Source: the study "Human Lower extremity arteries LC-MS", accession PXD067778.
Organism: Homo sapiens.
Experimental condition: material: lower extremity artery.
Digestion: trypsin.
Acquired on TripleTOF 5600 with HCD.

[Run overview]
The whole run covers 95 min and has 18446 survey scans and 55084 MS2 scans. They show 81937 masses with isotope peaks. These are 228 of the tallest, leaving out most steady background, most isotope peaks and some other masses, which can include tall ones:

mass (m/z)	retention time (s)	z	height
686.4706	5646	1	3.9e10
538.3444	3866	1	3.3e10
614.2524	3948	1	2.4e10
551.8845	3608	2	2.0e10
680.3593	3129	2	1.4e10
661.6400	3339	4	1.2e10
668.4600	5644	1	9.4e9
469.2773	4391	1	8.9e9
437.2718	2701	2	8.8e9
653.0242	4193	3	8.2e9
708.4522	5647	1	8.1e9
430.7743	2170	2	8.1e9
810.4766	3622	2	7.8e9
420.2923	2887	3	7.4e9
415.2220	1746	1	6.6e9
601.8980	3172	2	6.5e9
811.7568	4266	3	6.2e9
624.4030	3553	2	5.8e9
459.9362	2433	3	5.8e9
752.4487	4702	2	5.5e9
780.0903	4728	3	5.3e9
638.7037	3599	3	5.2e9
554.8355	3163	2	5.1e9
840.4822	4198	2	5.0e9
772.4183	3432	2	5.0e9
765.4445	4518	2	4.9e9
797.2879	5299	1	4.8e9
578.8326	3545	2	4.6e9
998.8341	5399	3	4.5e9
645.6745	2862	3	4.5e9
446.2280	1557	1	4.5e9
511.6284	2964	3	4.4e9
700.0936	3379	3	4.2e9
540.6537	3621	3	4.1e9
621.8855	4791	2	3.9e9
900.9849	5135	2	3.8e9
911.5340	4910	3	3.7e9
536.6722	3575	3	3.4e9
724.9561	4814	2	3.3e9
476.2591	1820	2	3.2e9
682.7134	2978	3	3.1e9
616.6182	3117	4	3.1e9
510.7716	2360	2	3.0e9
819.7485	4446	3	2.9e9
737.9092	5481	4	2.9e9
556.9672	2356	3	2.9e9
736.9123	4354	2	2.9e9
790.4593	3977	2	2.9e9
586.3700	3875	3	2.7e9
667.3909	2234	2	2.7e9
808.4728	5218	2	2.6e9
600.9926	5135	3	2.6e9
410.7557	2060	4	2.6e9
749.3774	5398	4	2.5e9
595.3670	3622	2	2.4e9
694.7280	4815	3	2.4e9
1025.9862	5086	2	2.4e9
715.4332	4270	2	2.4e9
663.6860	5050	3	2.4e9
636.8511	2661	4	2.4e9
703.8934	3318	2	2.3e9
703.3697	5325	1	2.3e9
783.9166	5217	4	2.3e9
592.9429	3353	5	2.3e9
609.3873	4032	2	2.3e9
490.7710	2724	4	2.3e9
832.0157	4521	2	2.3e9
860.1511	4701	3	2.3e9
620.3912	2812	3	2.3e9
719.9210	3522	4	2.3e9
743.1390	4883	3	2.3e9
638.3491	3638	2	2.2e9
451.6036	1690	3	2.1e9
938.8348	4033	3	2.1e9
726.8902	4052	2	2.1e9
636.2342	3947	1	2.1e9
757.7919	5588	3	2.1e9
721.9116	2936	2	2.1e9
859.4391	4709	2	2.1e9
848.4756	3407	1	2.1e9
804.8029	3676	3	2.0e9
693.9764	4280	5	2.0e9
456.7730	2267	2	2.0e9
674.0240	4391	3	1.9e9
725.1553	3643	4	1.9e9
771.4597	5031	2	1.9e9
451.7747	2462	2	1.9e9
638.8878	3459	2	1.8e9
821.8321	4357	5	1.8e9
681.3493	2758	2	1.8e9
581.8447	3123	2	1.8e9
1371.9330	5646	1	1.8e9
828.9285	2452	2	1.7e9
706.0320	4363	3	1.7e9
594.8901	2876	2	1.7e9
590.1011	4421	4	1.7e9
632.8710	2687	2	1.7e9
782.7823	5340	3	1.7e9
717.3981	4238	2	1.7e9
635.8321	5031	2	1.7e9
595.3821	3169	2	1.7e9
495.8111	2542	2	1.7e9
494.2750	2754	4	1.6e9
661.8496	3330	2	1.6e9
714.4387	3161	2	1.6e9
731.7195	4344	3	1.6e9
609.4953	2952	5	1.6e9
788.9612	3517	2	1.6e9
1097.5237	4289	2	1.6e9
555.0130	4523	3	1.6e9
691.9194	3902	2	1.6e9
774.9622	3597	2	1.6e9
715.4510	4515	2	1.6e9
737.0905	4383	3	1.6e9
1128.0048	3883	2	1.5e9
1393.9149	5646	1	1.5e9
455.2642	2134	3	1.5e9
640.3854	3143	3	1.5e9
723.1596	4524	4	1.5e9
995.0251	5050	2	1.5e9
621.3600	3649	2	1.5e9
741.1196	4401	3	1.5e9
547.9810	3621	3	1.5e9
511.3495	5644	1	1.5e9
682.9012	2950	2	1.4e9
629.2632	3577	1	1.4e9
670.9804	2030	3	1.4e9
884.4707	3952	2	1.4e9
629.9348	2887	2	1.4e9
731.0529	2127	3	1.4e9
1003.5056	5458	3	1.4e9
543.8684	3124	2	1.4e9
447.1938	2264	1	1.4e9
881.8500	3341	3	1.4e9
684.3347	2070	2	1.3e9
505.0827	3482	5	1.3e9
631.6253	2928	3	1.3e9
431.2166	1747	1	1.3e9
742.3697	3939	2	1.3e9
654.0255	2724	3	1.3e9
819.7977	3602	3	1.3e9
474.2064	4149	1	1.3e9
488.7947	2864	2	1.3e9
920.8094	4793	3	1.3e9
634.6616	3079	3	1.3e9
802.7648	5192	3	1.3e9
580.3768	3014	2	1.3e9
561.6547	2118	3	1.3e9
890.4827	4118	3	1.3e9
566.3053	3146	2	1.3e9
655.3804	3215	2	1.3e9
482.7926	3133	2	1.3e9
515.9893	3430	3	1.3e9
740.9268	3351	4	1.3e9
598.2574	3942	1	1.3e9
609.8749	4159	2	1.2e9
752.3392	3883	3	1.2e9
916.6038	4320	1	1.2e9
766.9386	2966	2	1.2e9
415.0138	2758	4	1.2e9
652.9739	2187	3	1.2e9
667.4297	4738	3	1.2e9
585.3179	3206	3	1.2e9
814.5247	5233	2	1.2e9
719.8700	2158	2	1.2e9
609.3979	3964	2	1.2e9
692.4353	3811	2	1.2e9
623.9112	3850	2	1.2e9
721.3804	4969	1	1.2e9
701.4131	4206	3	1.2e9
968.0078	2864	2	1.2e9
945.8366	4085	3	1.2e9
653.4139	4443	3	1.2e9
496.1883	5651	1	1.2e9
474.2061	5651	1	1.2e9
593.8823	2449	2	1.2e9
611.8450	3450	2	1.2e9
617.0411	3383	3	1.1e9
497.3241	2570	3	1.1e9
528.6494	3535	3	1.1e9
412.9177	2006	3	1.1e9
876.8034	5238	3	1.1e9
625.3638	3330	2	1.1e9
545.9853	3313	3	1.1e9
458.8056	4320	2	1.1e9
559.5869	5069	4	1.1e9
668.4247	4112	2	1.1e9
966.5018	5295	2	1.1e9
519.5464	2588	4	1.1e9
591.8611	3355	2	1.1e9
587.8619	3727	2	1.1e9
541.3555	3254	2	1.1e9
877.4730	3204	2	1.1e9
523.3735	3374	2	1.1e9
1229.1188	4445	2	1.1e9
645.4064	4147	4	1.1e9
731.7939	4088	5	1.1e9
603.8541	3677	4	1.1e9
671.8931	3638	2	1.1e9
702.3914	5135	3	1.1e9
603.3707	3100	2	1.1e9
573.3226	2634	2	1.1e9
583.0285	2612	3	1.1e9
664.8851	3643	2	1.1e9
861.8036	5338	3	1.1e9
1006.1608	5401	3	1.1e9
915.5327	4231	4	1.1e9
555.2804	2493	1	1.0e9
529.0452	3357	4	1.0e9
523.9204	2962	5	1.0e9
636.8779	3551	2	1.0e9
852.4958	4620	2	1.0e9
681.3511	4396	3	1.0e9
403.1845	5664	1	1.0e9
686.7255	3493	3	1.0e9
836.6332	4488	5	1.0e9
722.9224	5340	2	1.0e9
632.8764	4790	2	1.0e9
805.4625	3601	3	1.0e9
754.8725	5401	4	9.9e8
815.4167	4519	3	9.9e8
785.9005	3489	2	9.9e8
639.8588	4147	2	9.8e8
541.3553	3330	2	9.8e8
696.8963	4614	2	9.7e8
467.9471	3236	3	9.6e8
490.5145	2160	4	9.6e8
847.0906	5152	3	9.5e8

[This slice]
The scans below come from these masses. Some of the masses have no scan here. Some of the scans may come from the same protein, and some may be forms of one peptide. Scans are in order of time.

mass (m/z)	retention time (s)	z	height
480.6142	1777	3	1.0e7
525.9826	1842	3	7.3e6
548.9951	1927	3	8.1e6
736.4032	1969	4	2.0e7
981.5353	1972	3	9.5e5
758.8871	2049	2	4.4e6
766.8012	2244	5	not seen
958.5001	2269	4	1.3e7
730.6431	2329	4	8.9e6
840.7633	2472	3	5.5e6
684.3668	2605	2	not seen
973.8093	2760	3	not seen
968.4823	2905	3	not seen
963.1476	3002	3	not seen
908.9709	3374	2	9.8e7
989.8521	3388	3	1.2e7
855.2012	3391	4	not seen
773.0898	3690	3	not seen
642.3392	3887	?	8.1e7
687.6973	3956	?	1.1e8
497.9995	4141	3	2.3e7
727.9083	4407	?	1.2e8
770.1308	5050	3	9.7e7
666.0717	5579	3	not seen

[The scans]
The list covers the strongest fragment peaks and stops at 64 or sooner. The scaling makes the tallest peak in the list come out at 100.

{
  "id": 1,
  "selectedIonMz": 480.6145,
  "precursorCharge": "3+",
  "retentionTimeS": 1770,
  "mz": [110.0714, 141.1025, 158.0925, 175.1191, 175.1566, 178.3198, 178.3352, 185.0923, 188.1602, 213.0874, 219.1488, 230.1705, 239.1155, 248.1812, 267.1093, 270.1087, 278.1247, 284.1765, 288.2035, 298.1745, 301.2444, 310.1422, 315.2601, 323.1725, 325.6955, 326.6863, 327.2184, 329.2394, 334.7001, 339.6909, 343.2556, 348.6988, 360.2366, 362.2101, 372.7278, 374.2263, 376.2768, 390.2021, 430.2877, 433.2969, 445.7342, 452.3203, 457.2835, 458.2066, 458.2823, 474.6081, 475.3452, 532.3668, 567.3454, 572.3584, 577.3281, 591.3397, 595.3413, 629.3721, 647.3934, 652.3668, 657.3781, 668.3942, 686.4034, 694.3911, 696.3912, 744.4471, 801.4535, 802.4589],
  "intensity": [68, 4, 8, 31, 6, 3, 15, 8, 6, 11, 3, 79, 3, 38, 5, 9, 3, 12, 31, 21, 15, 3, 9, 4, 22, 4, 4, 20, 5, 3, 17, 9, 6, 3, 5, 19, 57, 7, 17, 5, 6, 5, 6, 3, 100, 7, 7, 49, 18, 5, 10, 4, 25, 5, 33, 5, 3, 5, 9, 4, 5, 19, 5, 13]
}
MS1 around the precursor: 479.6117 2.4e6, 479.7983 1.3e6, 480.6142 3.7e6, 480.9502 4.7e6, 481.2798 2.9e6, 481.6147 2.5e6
Candidates:
- [TMT6plex]-VEHTPDGVK[TMT6plex] | firm, 99%
Peaks accounted for:
m/z 110.0714: H immonium
m/z 185.0923: int(PD-CO)
m/z 213.0874: int(PD)
m/z 230.1705: tag ion
m/z 239.1155: int(HT)
m/z 267.1093: int(EH)
m/z 270.1087: int(PDG)
m/z 298.1745: b3(2+)
m/z 301.2444: a1
m/z 329.2394: b1
m/z 339.6909: b4-H2O(2+)
m/z 348.6988: b4(2+)
m/z 372.7278: y5(2+)
m/z 376.2768: y1
m/z 430.2877: a2
m/z 445.7342: b6-H2O(2+)
m/z 458.2823: b2
m/z 474.6081: prec-H2O(3+)
m/z 475.3452: y2
m/z 532.3668: y3
m/z 567.3454: a3
m/z 577.3281: b3-H2O
m/z 595.3413: b3
m/z 647.3934: y4
m/z 668.3942: a4
m/z 696.3912: b4
m/z 744.4471: y5

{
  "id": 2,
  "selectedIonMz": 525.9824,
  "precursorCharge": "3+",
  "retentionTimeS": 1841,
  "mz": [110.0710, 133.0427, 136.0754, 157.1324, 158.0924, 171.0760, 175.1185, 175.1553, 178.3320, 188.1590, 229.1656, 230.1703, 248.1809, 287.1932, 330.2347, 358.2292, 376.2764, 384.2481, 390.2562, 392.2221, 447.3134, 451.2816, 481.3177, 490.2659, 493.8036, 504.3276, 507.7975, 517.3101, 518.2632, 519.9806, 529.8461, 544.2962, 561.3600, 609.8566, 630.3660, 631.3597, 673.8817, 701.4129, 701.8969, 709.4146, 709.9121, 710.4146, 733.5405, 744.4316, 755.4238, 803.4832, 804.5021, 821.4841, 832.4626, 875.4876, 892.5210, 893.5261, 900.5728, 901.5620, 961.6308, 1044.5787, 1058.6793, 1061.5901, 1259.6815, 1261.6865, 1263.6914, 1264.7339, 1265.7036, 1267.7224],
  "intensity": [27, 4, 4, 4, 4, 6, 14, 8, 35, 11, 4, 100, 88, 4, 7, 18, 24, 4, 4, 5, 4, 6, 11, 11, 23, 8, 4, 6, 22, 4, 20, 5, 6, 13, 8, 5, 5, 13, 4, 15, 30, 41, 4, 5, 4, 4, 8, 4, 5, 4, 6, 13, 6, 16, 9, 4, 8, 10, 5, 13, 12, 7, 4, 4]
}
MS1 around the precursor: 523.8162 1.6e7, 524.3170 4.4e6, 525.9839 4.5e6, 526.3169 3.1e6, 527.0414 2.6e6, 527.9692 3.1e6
Candidates:
- [TMT6plex]-QC[Carbamidomethyl]PPMK[TMT6plex]K[TMT6plex] | firm, 99%
Peaks accounted for:
m/z 133.0427: C(cam) immonium
m/z 230.1703: tag ion
m/z 330.2347: a1
m/z 358.2292: b1
m/z 376.2764: y1
m/z 481.3177: y4(2+)
m/z 490.2659: a2
m/z 518.2632: b2
m/z 519.9806: prec-H2O(3+)
m/z 529.8461: y5(2+)
m/z 609.8566: y6(2+)
m/z 733.5405: y2
m/z 961.6308: y4
m/z 1058.6793: y5

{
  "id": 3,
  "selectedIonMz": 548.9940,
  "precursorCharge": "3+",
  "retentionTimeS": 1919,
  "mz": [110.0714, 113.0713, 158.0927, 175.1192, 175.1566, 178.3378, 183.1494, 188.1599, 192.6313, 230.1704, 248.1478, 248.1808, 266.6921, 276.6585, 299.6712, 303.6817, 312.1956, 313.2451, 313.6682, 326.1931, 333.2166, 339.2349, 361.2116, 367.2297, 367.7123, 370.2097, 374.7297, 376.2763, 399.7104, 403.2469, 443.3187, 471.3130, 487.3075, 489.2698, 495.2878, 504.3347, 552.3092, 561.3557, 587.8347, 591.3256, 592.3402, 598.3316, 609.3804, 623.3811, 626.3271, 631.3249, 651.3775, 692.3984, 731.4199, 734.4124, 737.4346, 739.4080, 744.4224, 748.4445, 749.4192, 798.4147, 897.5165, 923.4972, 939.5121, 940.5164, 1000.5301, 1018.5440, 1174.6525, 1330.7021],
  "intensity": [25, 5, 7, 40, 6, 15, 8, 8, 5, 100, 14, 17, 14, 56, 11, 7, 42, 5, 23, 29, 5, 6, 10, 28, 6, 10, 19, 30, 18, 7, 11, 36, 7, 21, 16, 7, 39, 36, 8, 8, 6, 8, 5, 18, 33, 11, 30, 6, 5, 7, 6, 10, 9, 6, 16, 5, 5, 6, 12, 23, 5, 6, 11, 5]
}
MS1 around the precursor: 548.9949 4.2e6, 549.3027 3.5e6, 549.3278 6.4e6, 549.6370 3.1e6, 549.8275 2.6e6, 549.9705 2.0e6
Candidates:
- [Acetyl]-AK[TMT6plex]PLTDSEK[TMT6plex]R | good, 90%
Peaks accounted for:
m/z 158.0927: y1-NH3
m/z 175.1192: y1
m/z 230.1704: tag ion
m/z 266.6921: y2(2+)
m/z 374.7297: y4(2+)
m/z 443.3187: a2
m/z 471.3130: b2
m/z 587.8347: y8(2+)
m/z 731.4199: y4-NH3
m/z 748.4445: y4
m/z 897.5165: b6
m/z 1174.6525: y8

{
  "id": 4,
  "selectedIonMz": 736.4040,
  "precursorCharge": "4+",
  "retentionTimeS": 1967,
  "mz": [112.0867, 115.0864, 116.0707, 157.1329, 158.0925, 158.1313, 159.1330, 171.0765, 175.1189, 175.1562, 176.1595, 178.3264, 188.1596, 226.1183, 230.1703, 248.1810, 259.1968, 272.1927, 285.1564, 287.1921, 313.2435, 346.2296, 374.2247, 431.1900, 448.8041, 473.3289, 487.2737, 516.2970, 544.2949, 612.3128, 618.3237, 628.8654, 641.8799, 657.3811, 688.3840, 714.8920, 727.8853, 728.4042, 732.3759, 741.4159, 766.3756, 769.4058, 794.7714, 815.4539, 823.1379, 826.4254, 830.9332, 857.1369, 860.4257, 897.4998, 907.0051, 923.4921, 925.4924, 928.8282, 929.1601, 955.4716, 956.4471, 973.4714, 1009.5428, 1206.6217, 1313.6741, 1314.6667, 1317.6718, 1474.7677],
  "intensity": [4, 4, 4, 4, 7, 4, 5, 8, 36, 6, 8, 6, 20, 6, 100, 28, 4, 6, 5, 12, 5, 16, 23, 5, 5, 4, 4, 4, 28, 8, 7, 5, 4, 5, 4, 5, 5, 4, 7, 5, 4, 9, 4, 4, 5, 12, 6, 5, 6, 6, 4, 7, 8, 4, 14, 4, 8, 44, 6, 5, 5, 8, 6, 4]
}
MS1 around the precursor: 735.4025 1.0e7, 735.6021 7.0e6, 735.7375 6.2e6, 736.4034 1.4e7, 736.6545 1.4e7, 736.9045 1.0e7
Candidates:
- [TMT6plex]-GSP[Oxidation]GPQGVK[TMT6plex]GESGK[TMT6plex]P[Oxidation]GANGLSGER | good, 90%
Peaks accounted for:
m/z 112.0867: R-NH3 immonium
m/z 158.0925: y1-NH3
m/z 171.0765: int(P[Oxidation]G)
m/z 175.1189: y1
m/z 226.1183: int(PQ)
m/z 230.1703: tag ion
m/z 259.1968: a1
m/z 285.1564: int(QGV)
m/z 287.1921: b1
m/z 346.2296: a2
m/z 374.2247: b2
m/z 431.1900: y4-NH3
m/z 487.2737: b3
m/z 516.2970: a4
m/z 544.2949: b4
m/z 618.3237: y6
m/z 641.8799: b9(2+)
m/z 657.3811: b14(3+)
m/z 732.3759: y7
m/z 741.4159: a6
m/z 769.4058: b6
m/z 794.7714: b19(3+)
m/z 826.4254: b7
m/z 830.9332: y15(2+)
m/z 857.1369: y22(3+)
m/z 860.4257: y9
m/z 897.4998: a8
m/z 923.4921: b23(3+)
m/z 925.4924: b8
m/z 955.4716: y10-H2O
m/z 956.4471: y10-NH3
m/z 973.4714: y10
m/z 1009.5428: y16(2+)
m/z 1474.7677: y13

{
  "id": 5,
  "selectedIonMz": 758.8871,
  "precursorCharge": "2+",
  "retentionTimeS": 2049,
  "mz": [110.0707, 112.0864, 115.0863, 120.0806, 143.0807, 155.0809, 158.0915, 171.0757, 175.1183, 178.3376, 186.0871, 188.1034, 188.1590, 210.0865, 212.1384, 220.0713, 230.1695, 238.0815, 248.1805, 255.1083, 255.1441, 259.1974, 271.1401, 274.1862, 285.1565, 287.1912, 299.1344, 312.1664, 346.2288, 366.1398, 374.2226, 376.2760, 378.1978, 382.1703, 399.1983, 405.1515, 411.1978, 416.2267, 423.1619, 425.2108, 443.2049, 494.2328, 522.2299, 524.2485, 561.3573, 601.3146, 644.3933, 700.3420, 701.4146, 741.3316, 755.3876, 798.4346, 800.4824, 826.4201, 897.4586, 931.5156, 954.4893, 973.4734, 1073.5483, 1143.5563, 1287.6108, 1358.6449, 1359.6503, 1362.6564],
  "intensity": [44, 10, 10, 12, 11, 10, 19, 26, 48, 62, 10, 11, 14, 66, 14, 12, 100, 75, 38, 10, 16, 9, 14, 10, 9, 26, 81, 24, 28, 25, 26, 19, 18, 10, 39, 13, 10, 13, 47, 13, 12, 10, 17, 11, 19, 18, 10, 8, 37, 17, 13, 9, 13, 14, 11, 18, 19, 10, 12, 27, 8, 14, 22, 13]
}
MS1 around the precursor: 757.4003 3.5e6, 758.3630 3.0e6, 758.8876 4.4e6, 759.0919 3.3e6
Candidates:
- [TMT6plex]-GSP[Oxidation]GGPGAAGFP[Oxidation]GAR | fair, 75%
- none of these | speculative, 25%
Peaks accounted for:
m/z 112.0864: R-NH3 immonium
m/z 120.0806: F immonium
m/z 158.0915: y1-NH3
m/z 175.1183: y1
m/z 230.1695: tag ion
m/z 259.1974: a1
m/z 287.1912: b1
m/z 346.2288: a2
m/z 374.2226: b2
m/z 382.1703: int(P[Oxidation]GGPG)
m/z 399.1983: y4-NH3
m/z 416.2267: y4
m/z 601.3146: b5
m/z 755.3876: b7
m/z 798.4346: a8
m/z 826.4201: b8
m/z 897.4586: b9
m/z 954.4893: b10
m/z 973.4734: y11
m/z 1143.5563: y13

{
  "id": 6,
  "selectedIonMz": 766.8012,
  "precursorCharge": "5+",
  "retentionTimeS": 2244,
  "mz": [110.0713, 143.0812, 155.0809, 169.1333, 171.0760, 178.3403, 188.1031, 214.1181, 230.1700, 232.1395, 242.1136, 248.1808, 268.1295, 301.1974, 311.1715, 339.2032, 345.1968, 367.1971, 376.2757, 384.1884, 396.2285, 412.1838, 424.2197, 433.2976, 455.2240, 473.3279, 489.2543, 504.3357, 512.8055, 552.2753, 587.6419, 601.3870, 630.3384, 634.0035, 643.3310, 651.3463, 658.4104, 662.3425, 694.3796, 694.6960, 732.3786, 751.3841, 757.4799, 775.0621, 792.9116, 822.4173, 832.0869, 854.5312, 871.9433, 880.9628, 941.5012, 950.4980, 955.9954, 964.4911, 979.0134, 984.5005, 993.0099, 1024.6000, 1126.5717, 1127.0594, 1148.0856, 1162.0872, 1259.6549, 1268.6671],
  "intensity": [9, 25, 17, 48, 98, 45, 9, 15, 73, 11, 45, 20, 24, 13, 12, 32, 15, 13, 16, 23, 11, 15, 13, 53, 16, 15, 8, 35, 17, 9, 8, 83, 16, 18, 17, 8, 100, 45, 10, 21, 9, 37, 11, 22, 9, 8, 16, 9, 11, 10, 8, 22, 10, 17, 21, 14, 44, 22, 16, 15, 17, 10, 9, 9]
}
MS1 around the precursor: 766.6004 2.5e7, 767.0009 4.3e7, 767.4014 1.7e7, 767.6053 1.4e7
Candidates:
- [TMT6plex]-DGSPGGK[TMT6plex]GDRGENGSPGAPGAPGHPGPPGPVGPAGK[TMT6plex] | good, 90%
Peaks accounted for:
m/z 110.0713: H immonium
m/z 230.1700: tag ion
m/z 242.1136: int(GSP)
m/z 301.1974: y4(2+)
m/z 311.1715: int(GPVG)
m/z 345.1968: b1
m/z 376.2757: y1
m/z 433.2976: y2
m/z 489.2543: b3
m/z 504.3357: y3
m/z 601.3870: y4
m/z 643.3310: b5
m/z 658.4104: y5
m/z 757.4799: y6
m/z 854.5312: y7
m/z 871.9433: b14(2+)

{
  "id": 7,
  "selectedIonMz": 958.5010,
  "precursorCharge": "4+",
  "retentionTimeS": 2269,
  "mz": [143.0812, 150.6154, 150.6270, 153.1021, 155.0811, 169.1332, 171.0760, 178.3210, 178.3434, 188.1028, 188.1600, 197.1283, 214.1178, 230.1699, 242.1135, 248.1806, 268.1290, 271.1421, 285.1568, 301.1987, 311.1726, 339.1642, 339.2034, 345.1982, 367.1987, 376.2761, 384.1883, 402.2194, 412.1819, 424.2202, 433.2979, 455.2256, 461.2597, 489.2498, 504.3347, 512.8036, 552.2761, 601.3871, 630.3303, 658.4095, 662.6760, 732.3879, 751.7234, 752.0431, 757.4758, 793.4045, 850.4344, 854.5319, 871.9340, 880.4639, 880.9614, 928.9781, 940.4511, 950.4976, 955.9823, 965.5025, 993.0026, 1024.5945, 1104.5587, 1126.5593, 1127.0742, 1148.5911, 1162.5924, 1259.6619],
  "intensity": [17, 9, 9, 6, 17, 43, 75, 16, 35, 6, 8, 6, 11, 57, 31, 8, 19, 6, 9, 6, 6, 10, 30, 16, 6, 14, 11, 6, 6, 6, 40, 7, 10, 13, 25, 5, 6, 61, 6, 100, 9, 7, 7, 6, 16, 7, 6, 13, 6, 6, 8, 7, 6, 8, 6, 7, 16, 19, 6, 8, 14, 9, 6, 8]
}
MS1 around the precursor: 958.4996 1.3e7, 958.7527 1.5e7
Compared with scan 6, the neutral mass is about 1.01 Da heavier. The peaks in common include that scan's y1, y2, y3, y4, y4(2+), y5, y6 and y7.
Candidates:
- [TMT6plex]-DGSPGGK[TMT6plex]GDRGEN[Deamidated]GSPGAPGAPGHPGPPGPVGPAGK[TMT6plex] | good, 85%
- none of these | speculative, 15%
Peaks accounted for:
m/z 230.1699: tag ion
m/z 242.1135: int(GSP)
m/z 301.1987: y4(2+)
m/z 311.1726: int(GPVG)
m/z 345.1982: b1
m/z 376.2761: y1
m/z 402.2194: b2
m/z 433.2979: y2
m/z 461.2597: a3
m/z 489.2498: b3
m/z 504.3347: y3
m/z 601.3871: y4
m/z 658.4095: y5
m/z 757.4758: y6
m/z 793.4045: b22(3+)
m/z 854.5319: y7

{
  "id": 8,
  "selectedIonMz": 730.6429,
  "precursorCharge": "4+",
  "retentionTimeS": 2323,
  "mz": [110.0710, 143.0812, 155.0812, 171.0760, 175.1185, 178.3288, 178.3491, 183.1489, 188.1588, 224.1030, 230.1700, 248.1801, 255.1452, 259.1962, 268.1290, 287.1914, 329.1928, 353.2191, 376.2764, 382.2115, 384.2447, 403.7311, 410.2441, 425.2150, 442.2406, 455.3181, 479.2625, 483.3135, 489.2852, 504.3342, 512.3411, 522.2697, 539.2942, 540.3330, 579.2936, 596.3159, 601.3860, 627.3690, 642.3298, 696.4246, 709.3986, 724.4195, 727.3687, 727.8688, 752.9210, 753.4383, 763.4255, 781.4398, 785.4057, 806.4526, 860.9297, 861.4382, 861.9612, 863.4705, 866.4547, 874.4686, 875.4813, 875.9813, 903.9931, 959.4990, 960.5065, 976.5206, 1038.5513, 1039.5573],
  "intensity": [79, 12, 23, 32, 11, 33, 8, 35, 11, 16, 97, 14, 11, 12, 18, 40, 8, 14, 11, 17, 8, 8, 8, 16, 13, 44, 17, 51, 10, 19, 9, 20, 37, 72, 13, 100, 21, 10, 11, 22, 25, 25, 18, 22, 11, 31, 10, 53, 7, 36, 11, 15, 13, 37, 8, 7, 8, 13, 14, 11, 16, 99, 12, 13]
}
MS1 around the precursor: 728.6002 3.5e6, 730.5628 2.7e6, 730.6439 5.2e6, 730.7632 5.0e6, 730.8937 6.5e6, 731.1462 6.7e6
Candidates:
- [TMT6plex]-GPVGPSGPPGK[TMT6plex]DGTSGHP[Oxidation]GPIGPP[Oxidation]GPR | good, 90%
Peaks accounted for:
m/z 110.0710: H immonium
m/z 143.0812: int(P[Oxidation]G-CO)
m/z 155.0812: int(GP)
m/z 171.0760: int(P[Oxidation]G)
m/z 175.1185: y1
m/z 230.1700: tag ion
m/z 255.1452: y2-NH3
m/z 259.1962: a1
m/z 268.1290: int(P[Oxidation]GP)
m/z 287.1914: b1
m/z 329.1928: y3
m/z 384.2447: b2
m/z 403.7311: y8(2+)
m/z 425.2150: y4-NH3
m/z 442.2406: y4
m/z 455.3181: a3
m/z 483.3135: b3
m/z 512.3411: a4
m/z 522.2697: y5-NH3
m/z 539.2942: y5
m/z 540.3330: b4
m/z 579.2936: y6-NH3
m/z 596.3159: y6
m/z 627.3690: int(PGK[TMT6plex]D)
m/z 696.4246: a6
m/z 709.3986: y7
m/z 724.4195: b6
m/z 763.4255: b7-H2O
m/z 781.4398: b7
m/z 806.4526: y8
m/z 863.4705: y9
m/z 875.4813: b15(2+)
m/z 875.9813: b15(2+)+i
m/z 903.9931: b16(2+)
m/z 959.4990: y10-NH3
m/z 976.5206: y10

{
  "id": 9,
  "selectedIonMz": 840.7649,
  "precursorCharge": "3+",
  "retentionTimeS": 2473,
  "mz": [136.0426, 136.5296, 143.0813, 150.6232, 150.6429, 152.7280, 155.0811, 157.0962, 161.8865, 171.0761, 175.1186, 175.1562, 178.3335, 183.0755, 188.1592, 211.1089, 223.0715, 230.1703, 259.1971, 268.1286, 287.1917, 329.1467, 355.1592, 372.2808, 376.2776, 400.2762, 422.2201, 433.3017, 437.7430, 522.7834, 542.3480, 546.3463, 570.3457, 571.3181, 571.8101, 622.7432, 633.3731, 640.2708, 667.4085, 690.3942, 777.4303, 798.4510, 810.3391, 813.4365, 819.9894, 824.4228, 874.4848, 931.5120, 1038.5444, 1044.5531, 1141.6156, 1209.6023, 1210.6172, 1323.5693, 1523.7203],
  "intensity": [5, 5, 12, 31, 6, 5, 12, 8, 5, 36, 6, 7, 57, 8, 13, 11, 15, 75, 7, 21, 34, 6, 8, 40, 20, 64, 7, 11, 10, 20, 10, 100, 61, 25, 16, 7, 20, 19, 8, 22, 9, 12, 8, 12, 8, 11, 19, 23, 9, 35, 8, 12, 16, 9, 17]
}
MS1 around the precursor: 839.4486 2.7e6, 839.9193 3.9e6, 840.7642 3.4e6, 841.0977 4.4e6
Candidates:
- [TMT6plex]-GLP[Oxidation]GPP[Oxidation]GSNGNP[Oxidation]GPP[Oxidation]GPSGSP[Oxidation]GK[TMT6plex] | fair, 70%
- none of these | speculative, 30%
Peaks accounted for:
m/z 143.0813: int(P[Oxidation]G-CO)
m/z 155.0811: int(GP)
m/z 171.0761: int(P[Oxidation]G)
m/z 211.1089: int(PP[Oxidation])
m/z 230.1703: tag ion
m/z 259.1971: a1
m/z 268.1286: int(P[Oxidation]GP)
m/z 287.1917: b1
m/z 329.1467: int(PSGS)
m/z 355.1592: int(PP[Oxidation]GS)
m/z 372.2808: a2
m/z 376.2776: y1
m/z 400.2762: b2
m/z 433.3017: y2
m/z 437.7430: y7(2+)
m/z 522.7834: y9(2+)
m/z 542.3480: a4
m/z 546.3463: y3
m/z 570.3457: b4
m/z 633.3731: y4
m/z 667.4085: b5
m/z 690.3942: y5
m/z 777.4303: y6
m/z 874.4848: y7
m/z 931.5120: y8
m/z 1038.5444: b9
m/z 1044.5531: y9
m/z 1141.6156: y10
m/z 1209.6023: b11

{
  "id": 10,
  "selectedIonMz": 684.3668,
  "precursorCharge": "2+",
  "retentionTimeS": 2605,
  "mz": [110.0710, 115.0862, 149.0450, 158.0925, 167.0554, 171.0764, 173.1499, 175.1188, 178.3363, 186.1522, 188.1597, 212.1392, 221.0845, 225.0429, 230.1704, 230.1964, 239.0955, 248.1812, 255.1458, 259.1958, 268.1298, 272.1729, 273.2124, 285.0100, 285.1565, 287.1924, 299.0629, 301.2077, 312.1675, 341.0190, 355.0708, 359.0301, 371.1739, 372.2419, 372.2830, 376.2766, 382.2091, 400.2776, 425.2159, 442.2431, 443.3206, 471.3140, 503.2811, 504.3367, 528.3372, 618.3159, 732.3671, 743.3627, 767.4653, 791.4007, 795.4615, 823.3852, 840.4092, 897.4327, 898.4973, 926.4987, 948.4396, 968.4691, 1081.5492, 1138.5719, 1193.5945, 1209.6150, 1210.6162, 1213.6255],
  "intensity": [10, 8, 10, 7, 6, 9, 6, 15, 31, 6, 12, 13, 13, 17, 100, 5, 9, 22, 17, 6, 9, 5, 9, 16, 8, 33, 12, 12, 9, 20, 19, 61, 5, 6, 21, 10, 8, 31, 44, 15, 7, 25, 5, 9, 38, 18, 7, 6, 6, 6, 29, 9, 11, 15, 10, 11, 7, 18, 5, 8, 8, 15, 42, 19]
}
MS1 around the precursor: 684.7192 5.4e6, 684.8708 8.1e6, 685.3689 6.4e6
Candidates:
- [TMT6plex]-GLAGPP[Oxidation]GMP[Oxidation]GPR | fair, 70%
- none of these | speculative, 30%
Peaks accounted for:
m/z 158.0925: y1-NH3
m/z 175.1188: y1
m/z 230.1704: tag ion
m/z 255.1458: y2-NH3
m/z 259.1958: a1
m/z 268.1298: int(GPP[Oxidation])
m/z 272.1729: y2
m/z 287.1924: b1
m/z 312.1675: y3-NH3
m/z 372.2830: a2
m/z 400.2776: b2
m/z 425.2159: y4-NH3
m/z 442.2431: y4
m/z 443.3206: a3
m/z 471.3140: b3
m/z 528.3372: b4
m/z 743.3627: y7
m/z 767.4653: a7
m/z 795.4615: b7
m/z 823.3852: y8-NH3
m/z 840.4092: y8
m/z 897.4327: y9
m/z 926.4987: b8
m/z 968.4691: y10
m/z 1081.5492: y11

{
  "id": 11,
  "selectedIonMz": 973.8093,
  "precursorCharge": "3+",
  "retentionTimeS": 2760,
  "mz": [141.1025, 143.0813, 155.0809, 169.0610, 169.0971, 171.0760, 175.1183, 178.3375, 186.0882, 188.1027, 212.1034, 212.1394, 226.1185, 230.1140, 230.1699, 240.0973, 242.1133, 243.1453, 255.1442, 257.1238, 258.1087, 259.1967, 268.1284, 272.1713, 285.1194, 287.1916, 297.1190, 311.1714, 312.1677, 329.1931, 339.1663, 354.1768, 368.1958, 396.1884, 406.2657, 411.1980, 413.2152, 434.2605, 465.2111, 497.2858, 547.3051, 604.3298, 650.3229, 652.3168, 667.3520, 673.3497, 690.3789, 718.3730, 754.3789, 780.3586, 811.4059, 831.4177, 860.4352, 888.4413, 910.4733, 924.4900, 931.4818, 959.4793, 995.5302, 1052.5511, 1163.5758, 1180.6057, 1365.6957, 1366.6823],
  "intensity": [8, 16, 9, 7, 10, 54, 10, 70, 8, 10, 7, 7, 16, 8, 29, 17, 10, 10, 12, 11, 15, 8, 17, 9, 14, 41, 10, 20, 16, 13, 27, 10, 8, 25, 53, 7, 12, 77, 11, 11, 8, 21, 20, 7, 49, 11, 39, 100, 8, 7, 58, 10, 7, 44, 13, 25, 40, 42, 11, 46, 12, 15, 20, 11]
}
Candidates:
- [TMT6plex]-GFP[Oxidation]GNP[Oxidation]GAP[Oxidation]GSP[Oxidation]GPAGQQGAIGSP[Oxidation]GPAGPR | fair, 65%
- none of these | speculative, 35%
Peaks accounted for:
m/z 141.1025: int(PA-CO)
m/z 143.0813: int(P[Oxidation]G-CO)
m/z 155.0809: int(GP)
m/z 169.0971: int(PA)
m/z 171.0760: int(P[Oxidation]G)
m/z 175.1183: y1
m/z 186.0882: int(GQ)
m/z 226.1185: int(GPA)
m/z 230.1699: tag ion
m/z 240.0973: int(P[Oxidation]GS-H2O)
m/z 242.1133: int(P[Oxidation]GA)
m/z 255.1442: y2-NH3
m/z 257.1238: int(QQ)
m/z 258.1087: int(P[Oxidation]GS)
m/z 259.1967: a1
m/z 268.1284: int(P[Oxidation]GP)
m/z 272.1713: y2
m/z 285.1194: int(P[Oxidation]GN)
m/z 287.1916: b1
m/z 312.1677: y3-NH3
m/z 329.1931: y3
m/z 339.1663: int(P[Oxidation]GPA)
m/z 354.1768: int(PAGQ)
m/z 396.1884: int(P[Oxidation]GPAG)
m/z 406.2657: a2
m/z 434.2605: b2
m/z 497.2858: y5
m/z 547.3051: b3
m/z 604.3298: b4
m/z 650.3229: y7-NH3
m/z 667.3520: y7
m/z 690.3789: a5
m/z 718.3730: b5
m/z 754.3789: y8
m/z 811.4059: y9
m/z 831.4177: b6
m/z 888.4413: b7
m/z 924.4900: y10
m/z 931.4818: a8
m/z 959.4793: b8
m/z 995.5302: y11
m/z 1052.5511: y12
m/z 1163.5758: y13-NH3
m/z 1180.6057: y13
m/z 1365.6957: y15

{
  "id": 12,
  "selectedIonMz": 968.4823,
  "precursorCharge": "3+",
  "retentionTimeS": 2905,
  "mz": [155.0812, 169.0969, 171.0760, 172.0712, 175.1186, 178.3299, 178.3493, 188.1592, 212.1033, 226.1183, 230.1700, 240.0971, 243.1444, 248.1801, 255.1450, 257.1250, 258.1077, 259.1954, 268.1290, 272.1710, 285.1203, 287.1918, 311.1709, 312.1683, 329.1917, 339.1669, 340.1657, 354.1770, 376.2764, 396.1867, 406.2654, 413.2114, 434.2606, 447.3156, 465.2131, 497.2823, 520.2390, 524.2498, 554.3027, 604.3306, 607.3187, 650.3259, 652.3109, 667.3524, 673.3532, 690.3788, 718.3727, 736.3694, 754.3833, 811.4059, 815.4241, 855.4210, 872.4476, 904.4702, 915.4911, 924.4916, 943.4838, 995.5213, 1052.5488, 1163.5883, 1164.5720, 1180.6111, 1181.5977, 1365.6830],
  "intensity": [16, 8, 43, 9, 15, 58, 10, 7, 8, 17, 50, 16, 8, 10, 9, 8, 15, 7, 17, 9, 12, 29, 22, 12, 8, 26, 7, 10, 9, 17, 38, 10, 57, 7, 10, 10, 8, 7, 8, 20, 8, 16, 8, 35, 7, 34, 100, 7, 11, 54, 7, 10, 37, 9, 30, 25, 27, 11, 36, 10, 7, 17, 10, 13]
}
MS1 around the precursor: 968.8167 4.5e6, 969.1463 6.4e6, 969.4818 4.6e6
Candidates:
- [TMT6plex]-GFP[Oxidation]GNPGAP[Oxidation]GSP[Oxidation]GPAGQQGAIGSP[Oxidation]GPAGPR | fair, 65%
- none of these | speculative, 35%
Peaks accounted for:
m/z 155.0812: int(PG)
m/z 169.0969: int(PA)
m/z 171.0760: int(P[Oxidation]G)
m/z 172.0712: int(GN)
m/z 175.1186: y1
m/z 212.1033: int(NP)
m/z 226.1183: int(PGA)
m/z 230.1700: tag ion
m/z 240.0971: int(P[Oxidation]GS-H2O)
m/z 255.1450: y2-NH3
m/z 257.1250: int(QQ)
m/z 258.1077: int(P[Oxidation]GS)
m/z 259.1954: a1
m/z 268.1290: int(P[Oxidation]GP)
m/z 272.1710: y2
m/z 285.1203: int(P[Oxidation]GN)
m/z 287.1918: b1
m/z 312.1683: y3-NH3
m/z 329.1917: y3
m/z 339.1669: int(PGAP[Oxidation])
m/z 354.1770: int(PAGQ)
m/z 396.1867: int(PGAP[Oxidation]G)
m/z 406.2654: a2
m/z 434.2606: b2
m/z 497.2823: y5
m/z 524.2498: int(P[Oxidation]GPAGQ)
m/z 554.3027: y6
m/z 604.3306: b4
m/z 650.3259: y7-NH3
m/z 667.3524: y7
m/z 690.3788: a5
m/z 718.3727: b5
m/z 736.3694: y8-H2O
m/z 754.3833: y8
m/z 811.4059: y9
m/z 815.4241: b6
m/z 855.4210: b7-NH3
m/z 872.4476: b7
m/z 915.4911: a8
m/z 924.4916: y10
m/z 943.4838: b8
m/z 995.5213: y11
m/z 1052.5488: y12
m/z 1163.5883: y13-NH3
m/z 1180.6111: y13
m/z 1365.6830: y15

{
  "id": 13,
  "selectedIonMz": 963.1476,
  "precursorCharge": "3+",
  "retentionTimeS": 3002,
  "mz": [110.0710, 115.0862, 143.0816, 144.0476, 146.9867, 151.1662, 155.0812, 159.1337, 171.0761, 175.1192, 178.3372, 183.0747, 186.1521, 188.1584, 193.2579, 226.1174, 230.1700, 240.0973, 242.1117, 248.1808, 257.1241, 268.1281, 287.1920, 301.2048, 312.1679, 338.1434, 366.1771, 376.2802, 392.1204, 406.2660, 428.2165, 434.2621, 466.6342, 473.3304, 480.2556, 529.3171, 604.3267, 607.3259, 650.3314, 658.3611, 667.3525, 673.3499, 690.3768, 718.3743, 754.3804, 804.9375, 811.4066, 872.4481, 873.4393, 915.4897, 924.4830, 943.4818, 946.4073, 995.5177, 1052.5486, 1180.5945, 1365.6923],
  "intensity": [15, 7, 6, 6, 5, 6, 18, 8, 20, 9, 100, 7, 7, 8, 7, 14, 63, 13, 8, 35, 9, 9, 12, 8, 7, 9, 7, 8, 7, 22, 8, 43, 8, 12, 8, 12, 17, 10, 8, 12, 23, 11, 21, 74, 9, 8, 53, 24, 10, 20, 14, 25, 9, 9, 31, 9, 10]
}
Candidates:
- [TMT6plex]-GFP[Oxidation]GNPGAP[Oxidation]GSPGPAGQQGAIGSP[Oxidation]GPAGPR | speculative, 35%
- [TMT6plex]-GFP[Oxidation]GNPGAPGSP[Oxidation]GPAGQQGAIGSP[Oxidation]GPAGPR | speculative, 35%
- none of these | speculative, 30%
Localization is not certain.
Peaks accounted for (top candidate):
m/z 143.0816: int(P[Oxidation]G-CO)
m/z 155.0812: int(PG)
m/z 171.0761: int(P[Oxidation]G)
m/z 175.1192: y1
m/z 226.1174: int(PGA)
m/z 230.1700: tag ion
m/z 242.1117: int(GAP[Oxidation])
m/z 257.1241: int(QQ)
m/z 268.1281: int(P[Oxidation]GP)
m/z 287.1920: b1
m/z 312.1679: y3-NH3
m/z 406.2660: a2
m/z 434.2621: b2
m/z 480.2556: y5-NH3
m/z 604.3267: b4
m/z 650.3314: y7-NH3
m/z 667.3525: y7
m/z 690.3768: a5
m/z 718.3743: b5
m/z 754.3804: y8
m/z 811.4066: y9
m/z 872.4481: b7
m/z 915.4897: a8
m/z 924.4830: y10
m/z 943.4818: b8
m/z 995.5177: y11
m/z 1052.5486: y12
m/z 1180.5945: y13
m/z 1365.6923: y15

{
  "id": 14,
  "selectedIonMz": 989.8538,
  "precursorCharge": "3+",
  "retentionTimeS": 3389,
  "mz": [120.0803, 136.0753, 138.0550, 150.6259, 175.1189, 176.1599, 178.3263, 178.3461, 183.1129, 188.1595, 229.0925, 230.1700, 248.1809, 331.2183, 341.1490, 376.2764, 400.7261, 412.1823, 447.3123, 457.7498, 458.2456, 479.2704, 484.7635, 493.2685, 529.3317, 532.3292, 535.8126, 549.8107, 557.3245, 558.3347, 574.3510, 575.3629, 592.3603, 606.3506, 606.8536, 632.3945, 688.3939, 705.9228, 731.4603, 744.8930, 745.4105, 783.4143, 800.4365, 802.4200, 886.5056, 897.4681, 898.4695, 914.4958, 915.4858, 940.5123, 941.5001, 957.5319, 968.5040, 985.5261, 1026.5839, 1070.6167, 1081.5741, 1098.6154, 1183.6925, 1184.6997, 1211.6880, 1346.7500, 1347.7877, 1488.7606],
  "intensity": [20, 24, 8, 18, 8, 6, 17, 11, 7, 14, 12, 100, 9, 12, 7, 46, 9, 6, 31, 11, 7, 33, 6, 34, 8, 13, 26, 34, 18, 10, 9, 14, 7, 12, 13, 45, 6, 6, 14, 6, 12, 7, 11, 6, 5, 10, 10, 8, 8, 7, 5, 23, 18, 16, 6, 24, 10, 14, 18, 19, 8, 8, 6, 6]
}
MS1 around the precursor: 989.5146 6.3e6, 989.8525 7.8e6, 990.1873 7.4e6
Candidates: unassigned

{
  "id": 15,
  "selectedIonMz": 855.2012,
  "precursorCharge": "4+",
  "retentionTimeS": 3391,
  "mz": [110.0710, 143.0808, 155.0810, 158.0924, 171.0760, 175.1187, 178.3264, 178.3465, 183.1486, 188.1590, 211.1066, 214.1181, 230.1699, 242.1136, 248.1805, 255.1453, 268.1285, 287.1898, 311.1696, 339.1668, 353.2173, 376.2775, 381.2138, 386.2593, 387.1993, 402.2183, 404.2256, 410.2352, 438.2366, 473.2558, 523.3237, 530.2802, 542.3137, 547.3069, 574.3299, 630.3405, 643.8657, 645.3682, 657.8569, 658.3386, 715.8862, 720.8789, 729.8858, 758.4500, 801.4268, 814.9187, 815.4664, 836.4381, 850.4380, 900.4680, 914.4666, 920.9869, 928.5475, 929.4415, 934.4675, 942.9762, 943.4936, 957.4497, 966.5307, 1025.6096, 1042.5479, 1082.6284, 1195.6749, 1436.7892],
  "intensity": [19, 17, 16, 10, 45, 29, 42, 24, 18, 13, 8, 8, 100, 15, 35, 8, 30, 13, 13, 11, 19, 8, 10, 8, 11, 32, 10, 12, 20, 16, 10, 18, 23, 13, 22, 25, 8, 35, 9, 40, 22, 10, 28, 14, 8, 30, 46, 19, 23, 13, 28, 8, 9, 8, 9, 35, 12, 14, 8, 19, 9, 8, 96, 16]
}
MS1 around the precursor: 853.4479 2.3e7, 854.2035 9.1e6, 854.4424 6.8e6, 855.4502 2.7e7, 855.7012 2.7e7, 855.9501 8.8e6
Candidates:
- [TMT6plex]-GDAGQP[Oxidation]GEK[TMT6plex]GSP[Oxidation]GAQGPP[Oxidation]GAP[Oxidation]GPLGIAGITGAR | fair, 70%
- none of these | speculative, 30%
Peaks accounted for:
m/z 143.0808: int(P[Oxidation]G-CO)
m/z 155.0810: int(GP)
m/z 158.0924: y1-NH3
m/z 171.0760: int(P[Oxidation]G)
m/z 175.1187: y1
m/z 211.1066: int(PP[Oxidation])
m/z 214.1181: int(QP[Oxidation]-CO)
m/z 230.1699: tag ion
m/z 242.1136: int(QP[Oxidation])
m/z 268.1285: int(GPP[Oxidation])
m/z 287.1898: b1
m/z 339.1668: int(PP[Oxidation]GA)
m/z 381.2138: int(P[Oxidation]GPL)
m/z 387.1993: y4-NH3
m/z 402.2183: b2
m/z 404.2256: y4
m/z 438.2366: int(P[Oxidation]GPLG)
m/z 473.2558: b3
m/z 530.2802: b4
m/z 574.3299: y6
m/z 630.3405: a5
m/z 645.3682: y7
m/z 657.8569: b9(2+)
m/z 658.3386: b5
m/z 720.8789: b11-H2O(2+)
m/z 729.8858: b11(2+)
m/z 758.4500: y8
m/z 801.4268: int(P[Oxidation]GEK[TMT6plex]GS)
m/z 814.9187: b13(2+)
m/z 815.4664: y9
m/z 850.4380: b14(2+)
m/z 914.4666: b15(2+)
m/z 928.5475: y10
m/z 934.4675: b16-NH3(2+)
m/z 942.9762: b16(2+)
m/z 957.4497: b8
m/z 1025.6096: y11
m/z 1082.6284: y12
m/z 1195.6749: y13
m/z 1436.7892: y16

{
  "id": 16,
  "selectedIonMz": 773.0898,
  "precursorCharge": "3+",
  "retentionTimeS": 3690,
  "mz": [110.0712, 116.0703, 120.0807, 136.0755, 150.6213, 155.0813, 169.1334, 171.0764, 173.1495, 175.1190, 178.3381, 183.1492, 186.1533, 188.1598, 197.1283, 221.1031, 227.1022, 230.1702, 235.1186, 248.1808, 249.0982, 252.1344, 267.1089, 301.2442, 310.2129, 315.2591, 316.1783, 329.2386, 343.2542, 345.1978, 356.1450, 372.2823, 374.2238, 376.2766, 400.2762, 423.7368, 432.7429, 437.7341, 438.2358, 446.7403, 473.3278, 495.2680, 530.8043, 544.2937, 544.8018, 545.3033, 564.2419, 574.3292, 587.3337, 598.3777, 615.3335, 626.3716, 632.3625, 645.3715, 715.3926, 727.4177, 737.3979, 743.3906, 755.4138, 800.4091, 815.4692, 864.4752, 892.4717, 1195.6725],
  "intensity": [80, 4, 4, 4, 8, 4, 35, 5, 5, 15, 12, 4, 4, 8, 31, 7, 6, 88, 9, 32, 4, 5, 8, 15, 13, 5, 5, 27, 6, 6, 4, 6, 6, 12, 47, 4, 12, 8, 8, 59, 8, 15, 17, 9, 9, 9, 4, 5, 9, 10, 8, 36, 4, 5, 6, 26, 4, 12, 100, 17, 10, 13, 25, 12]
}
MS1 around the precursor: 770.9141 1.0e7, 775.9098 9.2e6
Candidates:
- [TMT6plex]-GSP[Oxidation]GAQGPPGAP[Oxidation]GPLGIAGITGAR | speculative, 30%
- none of these | fair, 70%
Peaks accounted for:
m/z 175.1190: y1
m/z 230.1702: tag ion
m/z 374.2238: b2
m/z 544.2937: b4
m/z 574.3292: y6
m/z 587.3337: a5
m/z 615.3335: b5
m/z 645.3715: y7
m/z 715.3926: a6
m/z 743.3906: b6
m/z 800.4091: b7
m/z 815.4692: y9
m/z 1195.6725: y13

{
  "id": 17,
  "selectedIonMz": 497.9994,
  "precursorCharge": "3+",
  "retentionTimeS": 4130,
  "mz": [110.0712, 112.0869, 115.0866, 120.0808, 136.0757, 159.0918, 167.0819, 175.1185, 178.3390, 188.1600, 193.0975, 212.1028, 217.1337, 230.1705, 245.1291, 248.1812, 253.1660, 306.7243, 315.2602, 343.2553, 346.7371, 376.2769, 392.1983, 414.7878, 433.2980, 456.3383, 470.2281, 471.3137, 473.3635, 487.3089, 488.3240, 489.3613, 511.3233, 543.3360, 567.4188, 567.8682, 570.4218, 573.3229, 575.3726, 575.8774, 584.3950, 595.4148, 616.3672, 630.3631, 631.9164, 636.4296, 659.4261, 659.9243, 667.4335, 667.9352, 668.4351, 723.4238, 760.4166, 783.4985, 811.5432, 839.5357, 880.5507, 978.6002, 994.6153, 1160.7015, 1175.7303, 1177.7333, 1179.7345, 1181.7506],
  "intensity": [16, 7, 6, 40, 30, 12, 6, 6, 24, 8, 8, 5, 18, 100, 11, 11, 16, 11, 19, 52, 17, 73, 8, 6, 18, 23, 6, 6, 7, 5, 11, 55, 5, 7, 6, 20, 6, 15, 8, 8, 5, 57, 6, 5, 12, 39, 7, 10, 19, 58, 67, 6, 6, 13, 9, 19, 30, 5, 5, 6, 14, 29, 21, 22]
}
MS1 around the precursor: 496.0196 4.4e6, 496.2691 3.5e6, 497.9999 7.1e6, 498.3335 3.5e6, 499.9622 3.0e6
Candidates:
- [TMT6plex]-IIRPFFLK[TMT6plex] | firm, 99%
Peaks accounted for:
m/z 112.0869: R-NH3 immonium
m/z 120.0808: F immonium
m/z 230.1705: tag ion
m/z 306.7243: b3(2+)
m/z 315.2602: a1
m/z 343.2553: b1
m/z 346.7371: b4-NH3(2+)
m/z 376.2769: y1
m/z 392.1983: int(PFF)
m/z 456.3383: b2
m/z 489.3613: y2
m/z 575.3726: y7(2+)
m/z 575.8774: y7(2+)+i
m/z 595.4148: b3-NH3
m/z 636.4296: y3
m/z 783.4985: y4
m/z 839.5357: b5-NH3
m/z 880.5507: y5

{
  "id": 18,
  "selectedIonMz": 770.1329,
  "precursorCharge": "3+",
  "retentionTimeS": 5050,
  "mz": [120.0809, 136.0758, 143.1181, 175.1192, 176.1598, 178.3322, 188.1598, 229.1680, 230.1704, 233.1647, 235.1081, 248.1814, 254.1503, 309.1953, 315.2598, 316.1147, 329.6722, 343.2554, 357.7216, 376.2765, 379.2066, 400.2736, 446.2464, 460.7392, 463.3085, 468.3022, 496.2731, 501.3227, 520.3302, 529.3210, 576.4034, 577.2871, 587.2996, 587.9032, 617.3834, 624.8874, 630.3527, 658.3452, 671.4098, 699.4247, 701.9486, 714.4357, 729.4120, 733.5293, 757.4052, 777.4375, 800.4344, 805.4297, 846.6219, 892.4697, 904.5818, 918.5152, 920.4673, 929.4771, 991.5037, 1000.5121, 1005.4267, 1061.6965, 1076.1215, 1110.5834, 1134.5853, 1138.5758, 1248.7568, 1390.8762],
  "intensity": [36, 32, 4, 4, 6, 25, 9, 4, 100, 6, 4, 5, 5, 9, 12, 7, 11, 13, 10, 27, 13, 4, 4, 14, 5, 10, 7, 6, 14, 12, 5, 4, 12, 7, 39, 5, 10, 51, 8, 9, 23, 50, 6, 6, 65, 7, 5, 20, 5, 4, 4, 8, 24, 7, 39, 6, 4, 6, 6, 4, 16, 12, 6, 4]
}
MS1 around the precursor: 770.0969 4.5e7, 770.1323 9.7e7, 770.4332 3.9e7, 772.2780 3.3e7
Candidates:
- [TMT6plex]-IGEEFLTDLSQLK[TMT6plex]K[TMT6plex] | firm, 99%
Peaks accounted for:
m/z 120.0809: F immonium
m/z 230.1704: tag ion
m/z 315.2598: a1
m/z 316.1147: int(GEE)
m/z 343.2554: b1
m/z 376.2765: y1
m/z 400.2736: b2
m/z 501.3227: a3
m/z 529.3210: b3
m/z 587.9032: y6(2+)
m/z 733.5293: y2
m/z 777.4375: a5
m/z 805.4297: b5
m/z 846.6219: y3
m/z 918.5152: b6
m/z 1061.6965: y5
m/z 1134.5853: b8
m/z 1390.8762: y8
Further peaks fit a co-eluting peptide: [TMT6plex]-ENNAVYAFLGLTAPPGSK[TMT6plex]/3 at m/z 769.76, with y2 463.3085, y3 520.3302, b3 587.2996, y4 617.3834, y5 714.4357, b5 757.4052, b6 920.4673, b7 991.5037, b8 1138.5758

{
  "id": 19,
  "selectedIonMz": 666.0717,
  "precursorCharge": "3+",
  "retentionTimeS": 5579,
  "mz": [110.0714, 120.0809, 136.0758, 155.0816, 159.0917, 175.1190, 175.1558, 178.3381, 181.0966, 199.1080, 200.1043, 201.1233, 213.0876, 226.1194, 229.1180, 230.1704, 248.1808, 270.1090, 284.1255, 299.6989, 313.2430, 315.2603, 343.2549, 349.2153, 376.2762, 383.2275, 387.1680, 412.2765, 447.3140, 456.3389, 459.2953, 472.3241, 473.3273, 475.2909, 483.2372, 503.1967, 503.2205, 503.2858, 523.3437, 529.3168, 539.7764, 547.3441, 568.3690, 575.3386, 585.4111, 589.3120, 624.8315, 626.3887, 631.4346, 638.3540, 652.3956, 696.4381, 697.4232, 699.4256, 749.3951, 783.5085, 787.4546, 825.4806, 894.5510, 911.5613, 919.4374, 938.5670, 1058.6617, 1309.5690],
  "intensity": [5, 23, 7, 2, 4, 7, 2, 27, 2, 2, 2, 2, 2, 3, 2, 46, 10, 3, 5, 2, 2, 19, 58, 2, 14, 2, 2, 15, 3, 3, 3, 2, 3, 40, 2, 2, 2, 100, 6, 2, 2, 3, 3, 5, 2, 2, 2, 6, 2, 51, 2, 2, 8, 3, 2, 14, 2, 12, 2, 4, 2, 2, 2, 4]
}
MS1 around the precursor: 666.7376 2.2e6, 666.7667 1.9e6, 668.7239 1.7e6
Candidates:
- [TMT6plex]-LPWAQLFQPTIALLR | firm, 99%
Peaks accounted for:
m/z 120.0809: F immonium
m/z 159.0917: W immonium
m/z 175.1190: y1
m/z 230.1704: tag ion
m/z 315.2603: a1
m/z 343.2549: b1
m/z 383.2275: int(PTIA)
m/z 472.3241: y4
m/z 483.2372: int(PWAQ)
m/z 585.4111: y5
m/z 626.3887: b3
m/z 697.4232: b4
m/z 783.5085: y7
m/z 825.4806: b5
m/z 911.5613: y8
m/z 938.5670: b6

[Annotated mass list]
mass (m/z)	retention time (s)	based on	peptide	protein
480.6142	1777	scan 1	[TMT6plex]-VEHTPDGVK[TMT6plex]	PYGB
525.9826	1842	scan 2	[TMT6plex]-QC[Carbamidomethyl]PPMK[TMT6plex]K[TMT6plex]	PCOLCE
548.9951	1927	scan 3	[Acetyl]-AK[TMT6plex]PLTDSEK[TMT6plex]R	PYGB
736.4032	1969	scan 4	[TMT6plex]-GSP[Oxidation]GPQGVK[TMT6plex]GESGK[TMT6plex]P[Oxidation]GANGLSGER	COL3A1
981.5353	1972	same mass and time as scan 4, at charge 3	[TMT6plex]-GSP[Oxidation]GPQGVK[TMT6plex]GESGK[TMT6plex]P[Oxidation]GANGLSGER	COL3A1
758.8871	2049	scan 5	[TMT6plex]-GSP[Oxidation]GGPGAAGFP[Oxidation]GAR (uncertain)	COL3A1, if the peptide is right
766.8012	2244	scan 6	[TMT6plex]-DGSPGGK[TMT6plex]GDRGENGSPGAPGAPGHPGPPGPVGPAGK[TMT6plex]	COL3A1
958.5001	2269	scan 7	[TMT6plex]-DGSPGGK[TMT6plex]GDRGEN[Deamidated]GSPGAPGAPGHPGPPGPVGPAGK[TMT6plex]	COL3A1
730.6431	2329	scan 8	[TMT6plex]-GPVGPSGPPGK[TMT6plex]DGTSGHP[Oxidation]GPIGPP[Oxidation]GPR	COL3A1
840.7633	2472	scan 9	[TMT6plex]-GLP[Oxidation]GPP[Oxidation]GSNGNP[Oxidation]GPP[Oxidation]GPSGSP[Oxidation]GK[TMT6plex] (uncertain)	COL3A1, if the peptide is right
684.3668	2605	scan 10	[TMT6plex]-GLAGPP[Oxidation]GMP[Oxidation]GPR (uncertain)	COL3A1, if the peptide is right
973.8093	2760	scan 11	[TMT6plex]-GFP[Oxidation]GNP[Oxidation]GAP[Oxidation]GSP[Oxidation]GPAGQQGAIGSP[Oxidation]GPAGPR (uncertain)	COL3A1, if the peptide is right
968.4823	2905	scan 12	[TMT6plex]-GFP[Oxidation]GNPGAP[Oxidation]GSP[Oxidation]GPAGQQGAIGSP[Oxidation]GPAGPR (uncertain)	COL3A1, if the peptide is right
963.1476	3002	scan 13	[TMT6plex]-GFP[Oxidation]GNPGAP[Oxidation]GSPGPAGQQGAIGSP[Oxidation]GPAGPR (only a guess)	COL3A1, if the peptide is right
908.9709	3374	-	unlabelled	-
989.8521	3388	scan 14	unlabelled	-
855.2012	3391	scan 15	[TMT6plex]-GDAGQP[Oxidation]GEK[TMT6plex]GSP[Oxidation]GAQGPP[Oxidation]GAP[Oxidation]GPLGIAGITGAR (uncertain)	COL3A1, if the peptide is right
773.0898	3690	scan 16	[TMT6plex]-GSP[Oxidation]GAQGPPGAP[Oxidation]GPLGIAGITGAR (only a guess)	COL3A1, if the peptide is right
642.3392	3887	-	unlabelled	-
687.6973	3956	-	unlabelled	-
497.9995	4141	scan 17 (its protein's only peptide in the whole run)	[TMT6plex]-IIRPFFLK[TMT6plex]	REEP5 (rests on one peptide)
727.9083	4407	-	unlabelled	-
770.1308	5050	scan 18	[TMT6plex]-IGEEFLTDLSQLK[TMT6plex]K[TMT6plex]	PYGB
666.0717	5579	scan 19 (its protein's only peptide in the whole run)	[TMT6plex]-LPWAQLFQPTIALLR	GGT5 (rests on one peptide)

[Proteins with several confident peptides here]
- Scans 1, 3 and 18: 3 peptides of Glycogen phosphorylase, brain form (PYGB, P11216). These scans cover residues 2-11, 207-215 and 508-521 of its 843 residues.
- Scans 4, 6, 7 and 8: 3 peptides of Collagen alpha-1(III) chain (COL3A1, P02461). These scans cover residues 969-992, 1025-1060 and 1140-1166 of its 1466 residues. Scans 5, 9, 10, 11, 12, 13, 15 and 16 may belong here too.